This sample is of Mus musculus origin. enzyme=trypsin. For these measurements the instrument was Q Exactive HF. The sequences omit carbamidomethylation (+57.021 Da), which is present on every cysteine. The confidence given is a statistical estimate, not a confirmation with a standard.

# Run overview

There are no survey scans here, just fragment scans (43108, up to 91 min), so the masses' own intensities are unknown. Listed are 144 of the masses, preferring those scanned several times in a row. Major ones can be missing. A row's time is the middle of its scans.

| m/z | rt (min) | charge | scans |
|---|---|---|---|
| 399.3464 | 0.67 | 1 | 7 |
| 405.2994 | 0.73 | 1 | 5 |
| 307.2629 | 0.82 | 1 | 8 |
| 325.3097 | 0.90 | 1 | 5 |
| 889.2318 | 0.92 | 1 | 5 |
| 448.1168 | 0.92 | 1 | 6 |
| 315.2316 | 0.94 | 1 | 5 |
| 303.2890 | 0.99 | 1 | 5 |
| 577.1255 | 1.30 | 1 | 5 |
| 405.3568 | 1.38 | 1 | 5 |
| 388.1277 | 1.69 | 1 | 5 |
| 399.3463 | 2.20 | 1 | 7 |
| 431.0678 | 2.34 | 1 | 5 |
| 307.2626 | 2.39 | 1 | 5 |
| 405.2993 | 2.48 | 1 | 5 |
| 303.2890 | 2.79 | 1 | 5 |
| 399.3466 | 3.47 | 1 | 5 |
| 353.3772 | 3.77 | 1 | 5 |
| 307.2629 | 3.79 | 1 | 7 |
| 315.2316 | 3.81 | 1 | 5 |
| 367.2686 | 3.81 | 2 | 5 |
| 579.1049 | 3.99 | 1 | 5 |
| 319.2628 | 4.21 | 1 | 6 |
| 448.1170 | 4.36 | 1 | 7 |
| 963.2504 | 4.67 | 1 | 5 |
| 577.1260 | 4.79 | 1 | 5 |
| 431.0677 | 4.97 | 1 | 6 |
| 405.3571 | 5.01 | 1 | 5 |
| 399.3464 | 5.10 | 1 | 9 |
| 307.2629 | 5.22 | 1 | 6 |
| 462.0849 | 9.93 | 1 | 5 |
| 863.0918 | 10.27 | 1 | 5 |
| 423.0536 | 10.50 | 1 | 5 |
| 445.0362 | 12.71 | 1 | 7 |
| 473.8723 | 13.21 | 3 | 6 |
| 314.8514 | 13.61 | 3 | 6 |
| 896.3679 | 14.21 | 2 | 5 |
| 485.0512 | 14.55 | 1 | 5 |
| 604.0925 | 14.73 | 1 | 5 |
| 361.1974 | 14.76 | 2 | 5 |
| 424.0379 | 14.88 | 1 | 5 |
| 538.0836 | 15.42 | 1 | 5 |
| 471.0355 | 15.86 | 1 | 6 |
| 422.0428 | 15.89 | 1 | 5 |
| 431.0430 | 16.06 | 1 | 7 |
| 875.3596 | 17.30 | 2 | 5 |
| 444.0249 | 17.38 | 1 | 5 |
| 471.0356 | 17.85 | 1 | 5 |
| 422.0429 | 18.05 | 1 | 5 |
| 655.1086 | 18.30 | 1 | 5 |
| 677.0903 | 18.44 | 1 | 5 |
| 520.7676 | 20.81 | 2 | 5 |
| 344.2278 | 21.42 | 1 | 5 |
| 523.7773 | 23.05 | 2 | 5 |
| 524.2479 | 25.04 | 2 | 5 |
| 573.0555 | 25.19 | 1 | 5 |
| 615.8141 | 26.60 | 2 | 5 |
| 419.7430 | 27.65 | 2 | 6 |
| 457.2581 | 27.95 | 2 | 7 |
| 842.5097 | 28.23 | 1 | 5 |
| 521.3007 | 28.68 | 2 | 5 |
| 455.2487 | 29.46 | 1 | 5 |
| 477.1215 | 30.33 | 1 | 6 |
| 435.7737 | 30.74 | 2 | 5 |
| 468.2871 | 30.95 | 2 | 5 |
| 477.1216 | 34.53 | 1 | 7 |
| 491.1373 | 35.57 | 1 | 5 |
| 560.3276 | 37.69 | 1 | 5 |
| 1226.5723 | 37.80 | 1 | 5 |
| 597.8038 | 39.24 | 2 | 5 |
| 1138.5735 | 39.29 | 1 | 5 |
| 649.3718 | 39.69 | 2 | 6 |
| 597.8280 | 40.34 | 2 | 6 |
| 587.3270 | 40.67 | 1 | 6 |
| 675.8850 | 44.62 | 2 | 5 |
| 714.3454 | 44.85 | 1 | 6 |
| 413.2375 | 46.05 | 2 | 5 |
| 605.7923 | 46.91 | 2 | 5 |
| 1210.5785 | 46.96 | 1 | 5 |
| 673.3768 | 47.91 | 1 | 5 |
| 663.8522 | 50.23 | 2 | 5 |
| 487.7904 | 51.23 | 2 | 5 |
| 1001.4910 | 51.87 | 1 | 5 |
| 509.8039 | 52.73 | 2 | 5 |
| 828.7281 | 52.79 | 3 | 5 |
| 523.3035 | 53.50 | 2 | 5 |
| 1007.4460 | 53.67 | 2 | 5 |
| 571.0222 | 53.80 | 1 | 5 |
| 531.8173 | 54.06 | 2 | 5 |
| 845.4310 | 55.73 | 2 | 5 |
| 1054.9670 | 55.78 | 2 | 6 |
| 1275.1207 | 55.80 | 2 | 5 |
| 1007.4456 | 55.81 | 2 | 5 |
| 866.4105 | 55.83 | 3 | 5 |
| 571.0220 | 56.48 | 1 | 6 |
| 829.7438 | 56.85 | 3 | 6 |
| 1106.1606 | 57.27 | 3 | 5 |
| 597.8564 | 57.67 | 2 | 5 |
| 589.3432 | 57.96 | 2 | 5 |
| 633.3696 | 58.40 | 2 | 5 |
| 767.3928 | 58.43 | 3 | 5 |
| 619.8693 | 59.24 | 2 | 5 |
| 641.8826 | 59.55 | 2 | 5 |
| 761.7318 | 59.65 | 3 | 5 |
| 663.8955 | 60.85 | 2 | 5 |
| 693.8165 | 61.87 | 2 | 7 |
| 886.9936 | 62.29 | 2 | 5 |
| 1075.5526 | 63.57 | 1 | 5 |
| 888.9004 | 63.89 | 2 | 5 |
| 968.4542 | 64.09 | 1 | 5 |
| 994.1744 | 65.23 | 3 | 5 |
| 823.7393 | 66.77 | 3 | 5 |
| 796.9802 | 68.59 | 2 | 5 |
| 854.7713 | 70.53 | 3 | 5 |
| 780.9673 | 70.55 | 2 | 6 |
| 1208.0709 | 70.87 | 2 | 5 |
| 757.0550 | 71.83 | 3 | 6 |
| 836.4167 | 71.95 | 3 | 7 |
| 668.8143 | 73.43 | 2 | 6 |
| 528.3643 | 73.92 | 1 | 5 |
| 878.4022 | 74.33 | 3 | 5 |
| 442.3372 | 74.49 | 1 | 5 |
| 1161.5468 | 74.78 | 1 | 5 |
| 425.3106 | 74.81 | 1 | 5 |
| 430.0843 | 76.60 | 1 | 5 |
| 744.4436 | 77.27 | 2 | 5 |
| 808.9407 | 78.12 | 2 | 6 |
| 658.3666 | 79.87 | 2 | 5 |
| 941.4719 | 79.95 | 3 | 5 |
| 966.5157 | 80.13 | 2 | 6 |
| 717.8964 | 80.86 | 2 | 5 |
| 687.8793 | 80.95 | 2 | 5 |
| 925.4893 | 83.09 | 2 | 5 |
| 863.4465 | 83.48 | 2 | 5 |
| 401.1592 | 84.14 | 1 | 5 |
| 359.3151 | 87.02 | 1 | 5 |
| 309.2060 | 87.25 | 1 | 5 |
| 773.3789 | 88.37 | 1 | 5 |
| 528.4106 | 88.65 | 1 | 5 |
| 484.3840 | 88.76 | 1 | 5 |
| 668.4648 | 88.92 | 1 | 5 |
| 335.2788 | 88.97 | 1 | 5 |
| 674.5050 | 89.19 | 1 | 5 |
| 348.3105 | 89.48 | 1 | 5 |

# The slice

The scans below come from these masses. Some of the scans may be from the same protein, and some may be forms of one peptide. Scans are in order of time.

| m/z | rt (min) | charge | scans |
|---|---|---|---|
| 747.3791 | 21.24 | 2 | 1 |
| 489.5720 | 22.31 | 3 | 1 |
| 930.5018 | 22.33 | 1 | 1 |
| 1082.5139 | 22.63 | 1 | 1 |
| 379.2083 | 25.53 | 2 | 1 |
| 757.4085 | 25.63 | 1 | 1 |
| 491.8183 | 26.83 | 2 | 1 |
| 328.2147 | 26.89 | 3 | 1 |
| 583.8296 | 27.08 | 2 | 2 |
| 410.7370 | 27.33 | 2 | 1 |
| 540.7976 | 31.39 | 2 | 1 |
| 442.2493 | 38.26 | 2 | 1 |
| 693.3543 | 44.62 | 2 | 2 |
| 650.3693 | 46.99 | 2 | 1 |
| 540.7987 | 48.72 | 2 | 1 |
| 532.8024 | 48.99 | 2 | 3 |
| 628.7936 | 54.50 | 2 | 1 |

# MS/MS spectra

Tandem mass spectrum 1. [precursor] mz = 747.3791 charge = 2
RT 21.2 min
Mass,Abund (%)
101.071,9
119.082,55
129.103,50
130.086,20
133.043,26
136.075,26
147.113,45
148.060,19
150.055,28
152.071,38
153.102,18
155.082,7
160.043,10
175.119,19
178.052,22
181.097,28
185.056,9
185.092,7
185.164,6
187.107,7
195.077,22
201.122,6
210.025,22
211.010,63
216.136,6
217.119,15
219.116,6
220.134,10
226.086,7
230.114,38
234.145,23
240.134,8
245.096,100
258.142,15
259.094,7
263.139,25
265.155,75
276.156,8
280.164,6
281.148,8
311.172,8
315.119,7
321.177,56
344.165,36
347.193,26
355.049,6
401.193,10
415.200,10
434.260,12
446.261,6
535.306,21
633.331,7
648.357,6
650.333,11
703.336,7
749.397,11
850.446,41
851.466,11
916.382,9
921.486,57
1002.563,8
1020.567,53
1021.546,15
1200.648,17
Peptide matches:
#1 TQPM[Oxidation]VATTTTVAEK (almost certain, 99%)
Marked peaks: immonium Q 101.071, y1-H2O 129.103, y1-NH3 130.086, y1 147.113, b2 230.114, y2-H2O 258.142, y2 276.156, internal PM[Oxidation]V 344.165, y3 347.193, internal PM[Oxidation]VA 415.200, y4 446.261, y6 648.357, y7 749.397, y8 850.446, y9 921.486, y10 1020.567, y12-CH4SO 1200.648

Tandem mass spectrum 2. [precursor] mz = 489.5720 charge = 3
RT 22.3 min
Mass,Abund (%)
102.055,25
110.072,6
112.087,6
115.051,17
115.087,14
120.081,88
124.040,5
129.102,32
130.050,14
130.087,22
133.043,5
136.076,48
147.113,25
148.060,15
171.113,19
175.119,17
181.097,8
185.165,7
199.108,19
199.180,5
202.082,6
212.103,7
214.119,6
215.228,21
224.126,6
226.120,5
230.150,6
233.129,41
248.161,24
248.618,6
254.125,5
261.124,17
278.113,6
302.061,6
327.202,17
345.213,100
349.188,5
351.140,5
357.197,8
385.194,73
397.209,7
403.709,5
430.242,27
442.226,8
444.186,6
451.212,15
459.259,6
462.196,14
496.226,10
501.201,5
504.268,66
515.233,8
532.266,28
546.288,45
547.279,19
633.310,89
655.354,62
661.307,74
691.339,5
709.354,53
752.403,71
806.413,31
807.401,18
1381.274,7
Peptide matches:
#1 GGNRFEPYSNPTK (almost certain, 99%)
Marked peaks: immonium E 102.055, immonium R-NH3 112.087, b2 115.051, immonium F 120.081, y1-H2O 129.102, y1-NH3 130.087, immonium Y 136.076, y1 147.113, internal PT-CO 171.113, internal PT-H2O 181.097, internal PT 199.108, internal SN 202.082, internal NP 212.103, y2-H2O 230.150, internal PY-CO 233.129, y2 248.161, internal PY 261.124, y3-H2O 327.202, y3 345.213, b4 385.194, y7²⁺ 403.709, y4-NH3 442.226, y4 459.259, internal PYSN 462.196, b9-NH3²⁺ 496.226, a5 504.268, b5-NH3 515.233, b5 532.266, y5 546.288, a6 633.310, b6 661.307, y6-H2O 691.339, y6 709.354, y7 806.413

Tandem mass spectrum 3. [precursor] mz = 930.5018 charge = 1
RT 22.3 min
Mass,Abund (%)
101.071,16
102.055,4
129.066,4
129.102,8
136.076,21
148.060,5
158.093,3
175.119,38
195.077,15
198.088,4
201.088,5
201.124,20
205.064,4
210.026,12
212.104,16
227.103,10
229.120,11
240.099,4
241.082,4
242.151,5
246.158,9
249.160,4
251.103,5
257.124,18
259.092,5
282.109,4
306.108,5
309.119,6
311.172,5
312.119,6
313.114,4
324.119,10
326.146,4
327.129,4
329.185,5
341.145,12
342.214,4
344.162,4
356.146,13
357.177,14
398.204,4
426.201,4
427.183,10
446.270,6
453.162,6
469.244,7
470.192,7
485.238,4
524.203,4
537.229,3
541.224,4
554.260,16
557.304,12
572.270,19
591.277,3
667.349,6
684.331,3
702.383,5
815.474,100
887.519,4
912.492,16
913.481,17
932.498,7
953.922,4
Peptide matches:
#1 DLQQSIAR (almost certain, 99%)
Marked peaks: immonium Q 101.071, y1 175.119, a2 201.124, b2 229.120, internal LQ 242.151, y2 246.158, internal QQ 257.124, a3 329.185, b3 357.177, y4 446.270, b4 485.238, b5-H2O 554.260, y5-NH3 557.304, b5 572.270, b6-H2O 667.349, y6 702.383, y7 815.474, parent-H2O 912.492, parent-NH3 913.481

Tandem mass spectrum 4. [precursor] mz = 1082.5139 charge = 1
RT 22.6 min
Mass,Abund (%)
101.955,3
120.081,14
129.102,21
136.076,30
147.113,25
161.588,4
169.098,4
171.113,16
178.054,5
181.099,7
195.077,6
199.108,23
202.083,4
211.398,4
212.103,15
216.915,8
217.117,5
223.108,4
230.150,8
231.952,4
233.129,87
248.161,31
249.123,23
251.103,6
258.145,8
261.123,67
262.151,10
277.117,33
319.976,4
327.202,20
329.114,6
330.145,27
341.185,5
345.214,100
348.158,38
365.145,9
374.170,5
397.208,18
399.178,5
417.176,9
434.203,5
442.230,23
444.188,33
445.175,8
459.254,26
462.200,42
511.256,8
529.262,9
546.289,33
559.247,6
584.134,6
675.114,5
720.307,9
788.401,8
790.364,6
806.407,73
Compared with scan 2, this peptide measures about 384.19 Da lighter. Recurring here: scan 2's y1, y2, y3, y4, y5 and y7. Shifted by that mass: that scan's b6 to 277.117 (b2 here).
Peptide matches:
#1 FEPYSNPTK (almost certain, 99%)
Marked peaks: immonium F 120.081, y1-H2O 129.102, immonium Y 136.076, y1 147.113, internal PT-CO 171.113, internal PT-H2O 181.099, internal PT 199.108, internal SN 202.083, internal NP 212.103, internal YS-CO 223.108, y2-H2O 230.150, internal PY-CO 233.129, y2 248.161, a2 249.123, internal YS 251.103, internal PY 261.123, b2 277.117, y3-H2O 327.202, internal PYS-H2O 330.145, y3 345.214, internal PYS 348.158, internal YSN 365.145, b3 374.170, y4-NH3 442.230, y4 459.254, internal PYSN 462.200, y5-NH3 529.262, y5 546.289, b6-H2O 720.307, y7-H2O 788.401, y7 806.407

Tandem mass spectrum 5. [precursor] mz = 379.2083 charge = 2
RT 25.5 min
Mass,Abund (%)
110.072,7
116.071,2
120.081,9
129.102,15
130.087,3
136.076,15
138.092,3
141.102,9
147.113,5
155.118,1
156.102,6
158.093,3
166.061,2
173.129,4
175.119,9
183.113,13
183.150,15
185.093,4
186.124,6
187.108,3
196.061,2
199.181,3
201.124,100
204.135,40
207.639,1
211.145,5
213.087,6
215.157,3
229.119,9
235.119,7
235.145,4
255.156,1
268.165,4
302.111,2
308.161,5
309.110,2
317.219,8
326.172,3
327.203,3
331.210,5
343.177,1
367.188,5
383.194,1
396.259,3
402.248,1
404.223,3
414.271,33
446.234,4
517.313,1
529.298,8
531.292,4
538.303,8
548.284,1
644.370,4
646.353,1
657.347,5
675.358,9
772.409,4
Peptide matches:
#1 DLDPIGK (highly likely, 95%)
Marked peaks: y1-H2O 129.102, y1-NH3 130.087, y1 147.113, internal PI-CO 183.150, internal DP-CO 185.093, y2-H2O 186.124, y2-NH3 187.108, a2 201.124, y2 204.135, y4²⁺ 207.639, internal PI 211.145, internal DP 213.087, b2 229.119, internal PIG 268.165, y3 317.219, internal LDP 326.172, internal DPIG 383.194, y4-H2O 396.259, y4 414.271, y5 529.298

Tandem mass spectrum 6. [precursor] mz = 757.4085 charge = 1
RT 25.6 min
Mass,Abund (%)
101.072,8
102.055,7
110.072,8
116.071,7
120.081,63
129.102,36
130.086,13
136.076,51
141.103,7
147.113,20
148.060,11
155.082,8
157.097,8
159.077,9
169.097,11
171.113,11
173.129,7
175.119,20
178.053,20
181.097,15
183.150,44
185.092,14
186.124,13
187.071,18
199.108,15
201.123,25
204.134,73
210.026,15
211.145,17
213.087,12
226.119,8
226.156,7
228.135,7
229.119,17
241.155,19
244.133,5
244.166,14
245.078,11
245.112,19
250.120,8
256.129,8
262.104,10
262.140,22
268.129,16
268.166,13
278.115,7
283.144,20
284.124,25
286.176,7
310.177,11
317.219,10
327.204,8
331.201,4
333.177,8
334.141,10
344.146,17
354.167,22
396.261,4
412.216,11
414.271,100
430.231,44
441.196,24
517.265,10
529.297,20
The same neutral mass as scan 5, in a different charge state and at about the same time. The peaks in common include that scan's b2, y1, y2, y3, y4 and y5.
Peptide matches:
#1 DLDPIGK (almost certain, 99%)
Marked peaks: y1-H2O 129.102, y1 147.113, y2-H2O 186.124, a2 201.123, y2 204.134, b2 229.119, internal PIG 268.166, y3 317.219, b3 344.146, y4-H2O 396.261, y4 414.271, b4 441.196, y5 529.297

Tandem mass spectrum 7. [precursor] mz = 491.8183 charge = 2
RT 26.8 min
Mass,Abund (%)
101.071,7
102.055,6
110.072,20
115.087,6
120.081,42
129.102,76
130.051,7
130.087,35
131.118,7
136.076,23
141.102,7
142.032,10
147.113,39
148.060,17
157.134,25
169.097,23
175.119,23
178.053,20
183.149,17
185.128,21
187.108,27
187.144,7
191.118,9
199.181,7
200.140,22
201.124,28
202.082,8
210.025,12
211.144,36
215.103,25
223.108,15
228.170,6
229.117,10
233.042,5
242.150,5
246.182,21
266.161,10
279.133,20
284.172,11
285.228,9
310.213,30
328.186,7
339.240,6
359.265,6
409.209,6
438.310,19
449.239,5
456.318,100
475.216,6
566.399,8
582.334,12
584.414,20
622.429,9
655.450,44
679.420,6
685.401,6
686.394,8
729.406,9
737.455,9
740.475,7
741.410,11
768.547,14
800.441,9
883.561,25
Peptide matches:
#1 VDLAKPLVK (almost certain, 99%)
Marked peaks: y1-H2O 129.102, y1-NH3 130.087, y1 147.113, a2 187.108, b2 215.103, y2-H2O 228.170, y2 246.182, internal PLV 310.213, b3 328.186, internal KPL 339.240, y3 359.265, y4-H2O 438.310, y4 456.318, y5 584.414, y6 655.450, b7 737.455, y8 883.561

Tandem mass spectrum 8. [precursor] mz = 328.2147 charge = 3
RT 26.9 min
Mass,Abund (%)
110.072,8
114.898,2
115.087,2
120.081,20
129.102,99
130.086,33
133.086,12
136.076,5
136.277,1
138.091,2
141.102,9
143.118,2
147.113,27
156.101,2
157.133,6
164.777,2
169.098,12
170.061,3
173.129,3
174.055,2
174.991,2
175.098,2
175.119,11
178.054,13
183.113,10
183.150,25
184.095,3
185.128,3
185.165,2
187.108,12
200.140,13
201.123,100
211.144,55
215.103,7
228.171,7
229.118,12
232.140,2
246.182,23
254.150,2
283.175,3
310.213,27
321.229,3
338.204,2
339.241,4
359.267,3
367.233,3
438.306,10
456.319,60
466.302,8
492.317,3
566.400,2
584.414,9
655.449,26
Same neutral mass as scan 7, in a different charge state and at about the same time. Shared peaks include scan 7's b2, y1, y2, y3, y4, y5 and y6.
Peptide matches:
#1 VDLAKPLVK (almost certain, 99%)
Marked peaks: y1-H2O 129.102, y1-NH3 130.086, y1 147.113, a2 187.108, b2 215.103, y2-H2O 228.171, y2 246.182, internal PLV 310.213, internal KPL 339.241, y3 359.267, y4-H2O 438.306, y4 456.319, y5 584.414, y6 655.449

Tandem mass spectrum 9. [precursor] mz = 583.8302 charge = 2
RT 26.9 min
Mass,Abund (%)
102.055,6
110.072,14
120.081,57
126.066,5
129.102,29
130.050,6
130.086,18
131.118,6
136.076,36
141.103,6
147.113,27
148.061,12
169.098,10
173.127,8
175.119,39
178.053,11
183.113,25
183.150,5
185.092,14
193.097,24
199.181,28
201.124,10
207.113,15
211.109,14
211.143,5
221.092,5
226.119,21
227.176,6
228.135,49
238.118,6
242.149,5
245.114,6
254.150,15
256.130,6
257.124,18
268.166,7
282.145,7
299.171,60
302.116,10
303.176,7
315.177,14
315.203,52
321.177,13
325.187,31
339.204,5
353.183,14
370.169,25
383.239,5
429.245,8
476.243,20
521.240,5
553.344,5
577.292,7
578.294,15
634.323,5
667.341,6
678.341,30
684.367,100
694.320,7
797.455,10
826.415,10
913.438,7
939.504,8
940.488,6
Peptide matches:
#1 LNAAIPSANPAK (almost certain, 99%)
Marked peaks: y1-H2O 129.102, y1-NH3 130.086, y1 147.113, y2-NH3 201.124, b2-NH3 211.109, b2 228.135, internal PSA-H2O 238.118, internal PSA 256.130, internal NAA 257.124, b3-NH3 282.145, b3 299.171, y3 315.203, b4-NH3 353.183, internal PSAN 370.169, y4 429.245, y7-NH3 667.341, y7 684.367, y8 797.455

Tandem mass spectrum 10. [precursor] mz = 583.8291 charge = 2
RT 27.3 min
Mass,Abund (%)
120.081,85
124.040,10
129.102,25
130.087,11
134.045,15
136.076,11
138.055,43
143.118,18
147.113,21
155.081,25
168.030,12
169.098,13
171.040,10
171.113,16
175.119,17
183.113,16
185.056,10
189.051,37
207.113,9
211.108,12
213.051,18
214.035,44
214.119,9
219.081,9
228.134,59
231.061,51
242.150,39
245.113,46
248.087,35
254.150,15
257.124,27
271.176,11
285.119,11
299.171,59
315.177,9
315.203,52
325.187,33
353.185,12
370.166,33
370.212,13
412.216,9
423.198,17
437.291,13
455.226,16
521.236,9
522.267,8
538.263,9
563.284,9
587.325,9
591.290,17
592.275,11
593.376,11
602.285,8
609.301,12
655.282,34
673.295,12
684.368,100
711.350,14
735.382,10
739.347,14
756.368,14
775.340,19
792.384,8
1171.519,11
Same precursor as scan 9 and at about the same time. Shared peaks include that scan's b2, b3, y1, y3 and y7.
Peptide matches:
#1 LNAAIPSANPAK (almost certain, 99%)
Marked peaks: y1-H2O 129.102, y1-NH3 130.087, y1 147.113, b2-NH3 211.108, b2 228.134, internal NAA 257.124, a3 271.176, b3 299.171, y3 315.203, b4-NH3 353.185, b4 370.212, y4-NH3 412.216, internal PSANPA 538.263, y7 684.368

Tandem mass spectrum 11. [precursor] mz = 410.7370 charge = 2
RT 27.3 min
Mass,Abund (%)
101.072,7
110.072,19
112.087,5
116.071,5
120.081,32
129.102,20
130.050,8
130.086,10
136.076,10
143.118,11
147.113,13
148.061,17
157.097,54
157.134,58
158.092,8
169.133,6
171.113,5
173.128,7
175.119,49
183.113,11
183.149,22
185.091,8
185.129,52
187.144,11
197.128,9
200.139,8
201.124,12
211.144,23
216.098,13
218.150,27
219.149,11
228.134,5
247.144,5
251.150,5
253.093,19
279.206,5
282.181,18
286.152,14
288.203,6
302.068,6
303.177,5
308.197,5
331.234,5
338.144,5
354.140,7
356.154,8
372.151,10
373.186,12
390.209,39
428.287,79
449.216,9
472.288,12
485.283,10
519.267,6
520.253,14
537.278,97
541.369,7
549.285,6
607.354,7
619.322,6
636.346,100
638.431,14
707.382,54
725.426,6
Peptide matches:
#1 LAVFSQR (almost certain, 99%)
Marked peaks: immonium Q 101.072, immonium R-NH3 112.087, immonium F 120.081, internal AV-CO 143.118, a2 157.134, y1-NH3 158.092, internal AV 171.113, y1 175.119, b2 185.129, internal SQ 216.098, internal VF-CO 219.149, internal VF 247.144, y2-NH3 286.152, y2 303.177, y3-NH3 373.186, y3 390.209, y4-H2O 519.267, y4-NH3 520.253, y4 537.278, y5-NH3 619.322, y5 636.346, y6 707.382

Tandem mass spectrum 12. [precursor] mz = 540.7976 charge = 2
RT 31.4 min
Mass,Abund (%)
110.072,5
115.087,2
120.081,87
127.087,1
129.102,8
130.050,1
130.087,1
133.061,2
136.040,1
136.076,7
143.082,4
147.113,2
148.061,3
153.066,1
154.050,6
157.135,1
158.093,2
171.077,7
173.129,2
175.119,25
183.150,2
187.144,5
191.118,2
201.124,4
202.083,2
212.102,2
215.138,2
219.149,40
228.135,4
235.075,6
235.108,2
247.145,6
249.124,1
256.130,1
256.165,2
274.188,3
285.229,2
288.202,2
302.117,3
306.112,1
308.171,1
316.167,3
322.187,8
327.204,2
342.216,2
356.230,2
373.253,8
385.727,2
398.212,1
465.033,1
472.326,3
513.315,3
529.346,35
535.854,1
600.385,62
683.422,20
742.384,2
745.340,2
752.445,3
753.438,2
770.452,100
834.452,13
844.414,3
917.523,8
Peptide matches:
#1 VFSM[Oxidation]AGVVVR (almost certain, 99%)
Marked peaks: immonium F 120.081, y1-NH3 158.093, y1 175.119, a2 219.149, internal AGV 228.135, internal SM[Oxidation] 235.075, internal FS 235.108, b2 247.145, internal GVV 256.165, y2 274.188, internal SM[Oxidation]A 306.112, b3-H2O 316.167, internal AGVV 327.204, y3-NH3 356.230, y3 373.253, y4 472.326, y5 529.346, y6 600.385, y7-CH4SO 683.422, y8-CH4SO 770.452, y8 834.452, y9-CH4SO 917.523

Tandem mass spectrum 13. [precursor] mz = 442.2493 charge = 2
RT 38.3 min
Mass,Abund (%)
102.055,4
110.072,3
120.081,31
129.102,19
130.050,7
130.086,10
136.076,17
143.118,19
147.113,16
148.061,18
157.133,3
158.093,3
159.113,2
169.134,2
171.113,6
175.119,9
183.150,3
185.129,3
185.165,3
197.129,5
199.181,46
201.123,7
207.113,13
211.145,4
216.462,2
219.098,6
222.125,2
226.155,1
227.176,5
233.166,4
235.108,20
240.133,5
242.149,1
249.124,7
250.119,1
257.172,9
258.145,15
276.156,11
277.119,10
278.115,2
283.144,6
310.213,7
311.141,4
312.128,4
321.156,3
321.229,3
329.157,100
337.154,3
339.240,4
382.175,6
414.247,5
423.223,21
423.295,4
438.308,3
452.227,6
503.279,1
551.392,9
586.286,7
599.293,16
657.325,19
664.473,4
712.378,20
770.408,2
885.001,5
Peptide matches:
#1 LIAYFEK (almost certain, 99%)
Marked peaks: immonium E 102.055, immonium F 120.081, y1-H2O 129.102, y1-NH3 130.086, immonium Y 136.076, y1 147.113, a2 199.181, b2 227.176, y2-H2O 258.145, y2 276.156, internal AYF 382.175, y3 423.223, y4 586.286, y5 657.325, y6 770.408

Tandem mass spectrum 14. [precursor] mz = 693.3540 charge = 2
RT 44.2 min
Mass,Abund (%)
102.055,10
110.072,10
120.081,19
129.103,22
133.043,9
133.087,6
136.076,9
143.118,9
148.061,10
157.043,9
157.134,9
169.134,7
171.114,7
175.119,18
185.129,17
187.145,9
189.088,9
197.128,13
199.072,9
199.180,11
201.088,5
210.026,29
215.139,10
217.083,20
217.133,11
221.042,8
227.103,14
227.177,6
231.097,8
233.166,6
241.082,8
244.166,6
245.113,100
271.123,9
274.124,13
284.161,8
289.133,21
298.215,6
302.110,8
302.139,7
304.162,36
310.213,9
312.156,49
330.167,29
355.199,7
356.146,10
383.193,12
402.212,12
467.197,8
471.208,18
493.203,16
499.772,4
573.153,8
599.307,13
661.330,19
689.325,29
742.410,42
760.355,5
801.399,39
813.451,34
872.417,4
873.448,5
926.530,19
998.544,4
Peptide matches:
#1 DTIALLCKPEPE (almost certain, 99%)
Marked peaks: immonium E 102.055, immonium C(cam) 133.043, y1 148.061, a2 189.088, b2-H2O 199.072, b2 217.083, y2-H2O 227.103, y2 245.113, internal IAL 298.215, b3-H2O 312.156, b3 330.167, internal KPE 355.199, y3-H2O 356.146, b4-H2O 383.193, y4 471.208, y5 599.307, y7 872.417

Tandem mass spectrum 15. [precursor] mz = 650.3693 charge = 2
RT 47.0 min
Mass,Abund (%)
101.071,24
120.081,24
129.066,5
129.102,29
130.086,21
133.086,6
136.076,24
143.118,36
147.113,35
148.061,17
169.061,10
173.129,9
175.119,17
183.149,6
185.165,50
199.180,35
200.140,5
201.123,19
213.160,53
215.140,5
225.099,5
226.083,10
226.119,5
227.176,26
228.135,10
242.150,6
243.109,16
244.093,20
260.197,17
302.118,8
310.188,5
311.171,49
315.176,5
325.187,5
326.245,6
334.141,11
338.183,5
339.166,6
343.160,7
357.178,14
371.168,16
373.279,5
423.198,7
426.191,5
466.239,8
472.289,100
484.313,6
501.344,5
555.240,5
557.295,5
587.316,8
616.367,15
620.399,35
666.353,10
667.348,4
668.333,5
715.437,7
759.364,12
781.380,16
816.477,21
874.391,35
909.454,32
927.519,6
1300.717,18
Peptide matches:
#1 QGGIQTVDQLIK (almost certain, 99%)
Marked peaks: a1 101.071, y1-H2O 129.102, y1-NH3 130.086, y1 147.113, b2-NH3 169.061, b3-H2O 225.099, b3-NH3 226.083, internal GGI 228.135, b3 243.109, y2 260.197, b4-H2O 338.183, b4-NH3 339.166, internal VDQ 343.160, internal DQL 357.178, y3 373.279, b5-H2O 466.239, y4-NH3 484.313, y4 501.344, y5 616.367, b7-H2O 666.353, b7-NH3 667.348, y6 715.437, b8-H2O 781.380, y7 816.477, b9-H2O 909.454, y8-NH3 927.519

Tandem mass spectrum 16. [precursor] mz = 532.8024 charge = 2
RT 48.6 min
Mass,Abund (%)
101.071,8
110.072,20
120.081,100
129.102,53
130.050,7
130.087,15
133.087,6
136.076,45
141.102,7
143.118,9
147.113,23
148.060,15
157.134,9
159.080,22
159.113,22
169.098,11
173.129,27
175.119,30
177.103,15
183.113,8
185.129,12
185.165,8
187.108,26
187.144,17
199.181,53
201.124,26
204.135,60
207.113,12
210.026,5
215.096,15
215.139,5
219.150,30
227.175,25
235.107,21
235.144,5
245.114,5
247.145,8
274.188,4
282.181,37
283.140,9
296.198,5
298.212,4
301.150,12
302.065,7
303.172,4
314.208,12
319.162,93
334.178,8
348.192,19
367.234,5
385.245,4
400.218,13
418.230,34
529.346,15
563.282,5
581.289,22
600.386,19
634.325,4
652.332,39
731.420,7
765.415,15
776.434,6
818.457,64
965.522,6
Compared with scan 12, the neutral mass is about 15.99 Da lighter. Shared peaks include that scan's b2, y1, y2, y5 and y6. Moved by the same mass: that scan's y8 to 818.457.
Peptide matches:
#1 VFSMAGVVVR (highly likely, 90%)
Marked peaks: immonium F 120.081, y1 175.119, a2 219.150, b2 247.145, y2 274.188, internal VVV 298.212, b3 334.178, y5 529.346, y6 600.386, y7 731.420, y8 818.457, y9 965.522

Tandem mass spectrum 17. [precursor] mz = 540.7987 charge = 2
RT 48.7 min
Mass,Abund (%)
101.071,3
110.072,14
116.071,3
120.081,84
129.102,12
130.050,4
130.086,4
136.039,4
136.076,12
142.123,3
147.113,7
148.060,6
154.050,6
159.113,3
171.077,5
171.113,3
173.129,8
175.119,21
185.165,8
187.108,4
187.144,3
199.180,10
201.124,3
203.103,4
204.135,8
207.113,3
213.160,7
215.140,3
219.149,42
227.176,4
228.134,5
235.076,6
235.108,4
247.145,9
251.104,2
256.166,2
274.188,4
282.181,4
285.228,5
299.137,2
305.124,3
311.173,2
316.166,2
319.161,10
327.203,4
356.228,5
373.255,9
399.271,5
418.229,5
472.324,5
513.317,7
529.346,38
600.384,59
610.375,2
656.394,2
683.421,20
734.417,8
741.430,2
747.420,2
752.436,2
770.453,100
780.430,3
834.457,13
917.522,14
The same precursor as scan 12, but 17 min later. Recurring here: that scan's b2, y1, y2, y3, y4, y5, y6 and y8.
Peptide matches:
#1 VFSM[Oxidation]AGVVVR (almost certain, 99%)
Marked peaks: immonium F 120.081, y1 175.119, internal FS-CO 207.113, a2 219.149, internal AGV 228.134, internal SM[Oxidation] 235.076, internal FS 235.108, b2 247.145, internal GVV 256.166, y2 274.188, b3-H2O 316.166, internal AGVV 327.203, y3-NH3 356.228, y3 373.255, y4 472.324, y5 529.346, y6 600.384, y7-CH4SO 683.421, y7 747.420, y8-CH4SO 770.453, y8 834.457, y9-CH4SO 917.522

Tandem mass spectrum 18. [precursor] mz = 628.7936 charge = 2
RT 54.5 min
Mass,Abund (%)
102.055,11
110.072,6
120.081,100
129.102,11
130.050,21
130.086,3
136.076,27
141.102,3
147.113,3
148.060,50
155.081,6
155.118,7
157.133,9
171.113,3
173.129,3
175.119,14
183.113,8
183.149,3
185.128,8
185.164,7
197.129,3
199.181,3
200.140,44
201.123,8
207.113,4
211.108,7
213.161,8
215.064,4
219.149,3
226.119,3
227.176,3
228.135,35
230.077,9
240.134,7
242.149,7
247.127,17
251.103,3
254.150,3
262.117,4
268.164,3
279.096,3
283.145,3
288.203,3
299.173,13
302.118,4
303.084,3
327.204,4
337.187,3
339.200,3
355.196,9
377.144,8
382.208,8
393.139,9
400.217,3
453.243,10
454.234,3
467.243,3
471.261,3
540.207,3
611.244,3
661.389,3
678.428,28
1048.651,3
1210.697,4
Peptide matches:
#1 NLATAYDNFVE (almost certain, 99%)
Marked peaks: immonium E 102.055, immonium F 120.081, y1-H2O 130.050, immonium Y 136.076, y1 148.060, internal LA-CO 157.133, internal LA 185.128, a2 200.140, b2-NH3 211.108, b2 228.135, internal DN 230.077, y2 247.127, internal YD-CO 251.103, internal NF 262.117, internal YD 279.096, b3 299.173, internal DNF 377.144, b4-H2O 382.208, internal YDN 393.139, b4 400.217, b5-H2O 453.243, b5-NH3 454.234, b5 471.261, internal YDNF 540.207

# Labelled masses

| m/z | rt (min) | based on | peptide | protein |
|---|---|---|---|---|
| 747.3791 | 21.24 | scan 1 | TQPM[Oxidation]VATTTTVAEK | Mecp2 |
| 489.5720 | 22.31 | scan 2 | GGNRFEPYSNPTK | Hnrnpm |
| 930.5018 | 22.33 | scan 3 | DLQQSIAR | Pdcd6ip |
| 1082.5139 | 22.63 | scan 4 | FEPYSNPTK | Hnrnpm |
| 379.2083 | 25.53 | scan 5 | DLDPIGK | Pdcd6ip |
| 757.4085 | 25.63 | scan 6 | DLDPIGK | Pdcd6ip |
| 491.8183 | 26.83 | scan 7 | VDLAKPLVK | Pdcd6ip |
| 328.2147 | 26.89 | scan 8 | VDLAKPLVK | Pdcd6ip |
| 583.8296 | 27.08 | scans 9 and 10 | LNAAIPSANPAK | Pdcd6ip |
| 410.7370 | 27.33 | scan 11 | LAVFSQR | Pdcd6ip |
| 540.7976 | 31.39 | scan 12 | VFSM[Oxidation]AGVVVR | Hnrnpm |
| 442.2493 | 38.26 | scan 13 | LIAYFEK | Mecp2 |
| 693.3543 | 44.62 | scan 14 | DTIALLCKPEPE | Pdcd6ip |
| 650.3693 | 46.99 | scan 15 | QGGIQTVDQLIK | Pdcd6ip |
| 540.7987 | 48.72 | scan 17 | VFSM[Oxidation]AGVVVR | Hnrnpm |
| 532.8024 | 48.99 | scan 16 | VFSMAGVVVR | Hnrnpm |
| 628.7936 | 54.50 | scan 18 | NLATAYDNFVE | Pdcd6ip |

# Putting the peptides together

- Scans 1 and 13: 2 peptides of Methyl-CpG-binding protein 2 (Mecp2, Q9Z2D6). These scans cover residues 138-144 and 434-447 of its 484 residues.
- Scans 2, 4, 12, 16 and 17: 3 peptides of Heterogeneous nuclear ribonucleoprotein M (Hnrnpm, Q9D0E1). These scans cover residues 56-68 and 222-231 of its 729 residues.
- Scans 3, 5, 6, 7, 8, 9, 10, 11, 14, 15 and 18: 8 peptides of Programmed cell death 6-interacting protein (Pdcd6ip, Q9WU78). These scans cover residues 15-23, 328-334, 367-373, 427-438, 518-541, 655-665 and 708-715 of its 869 residues.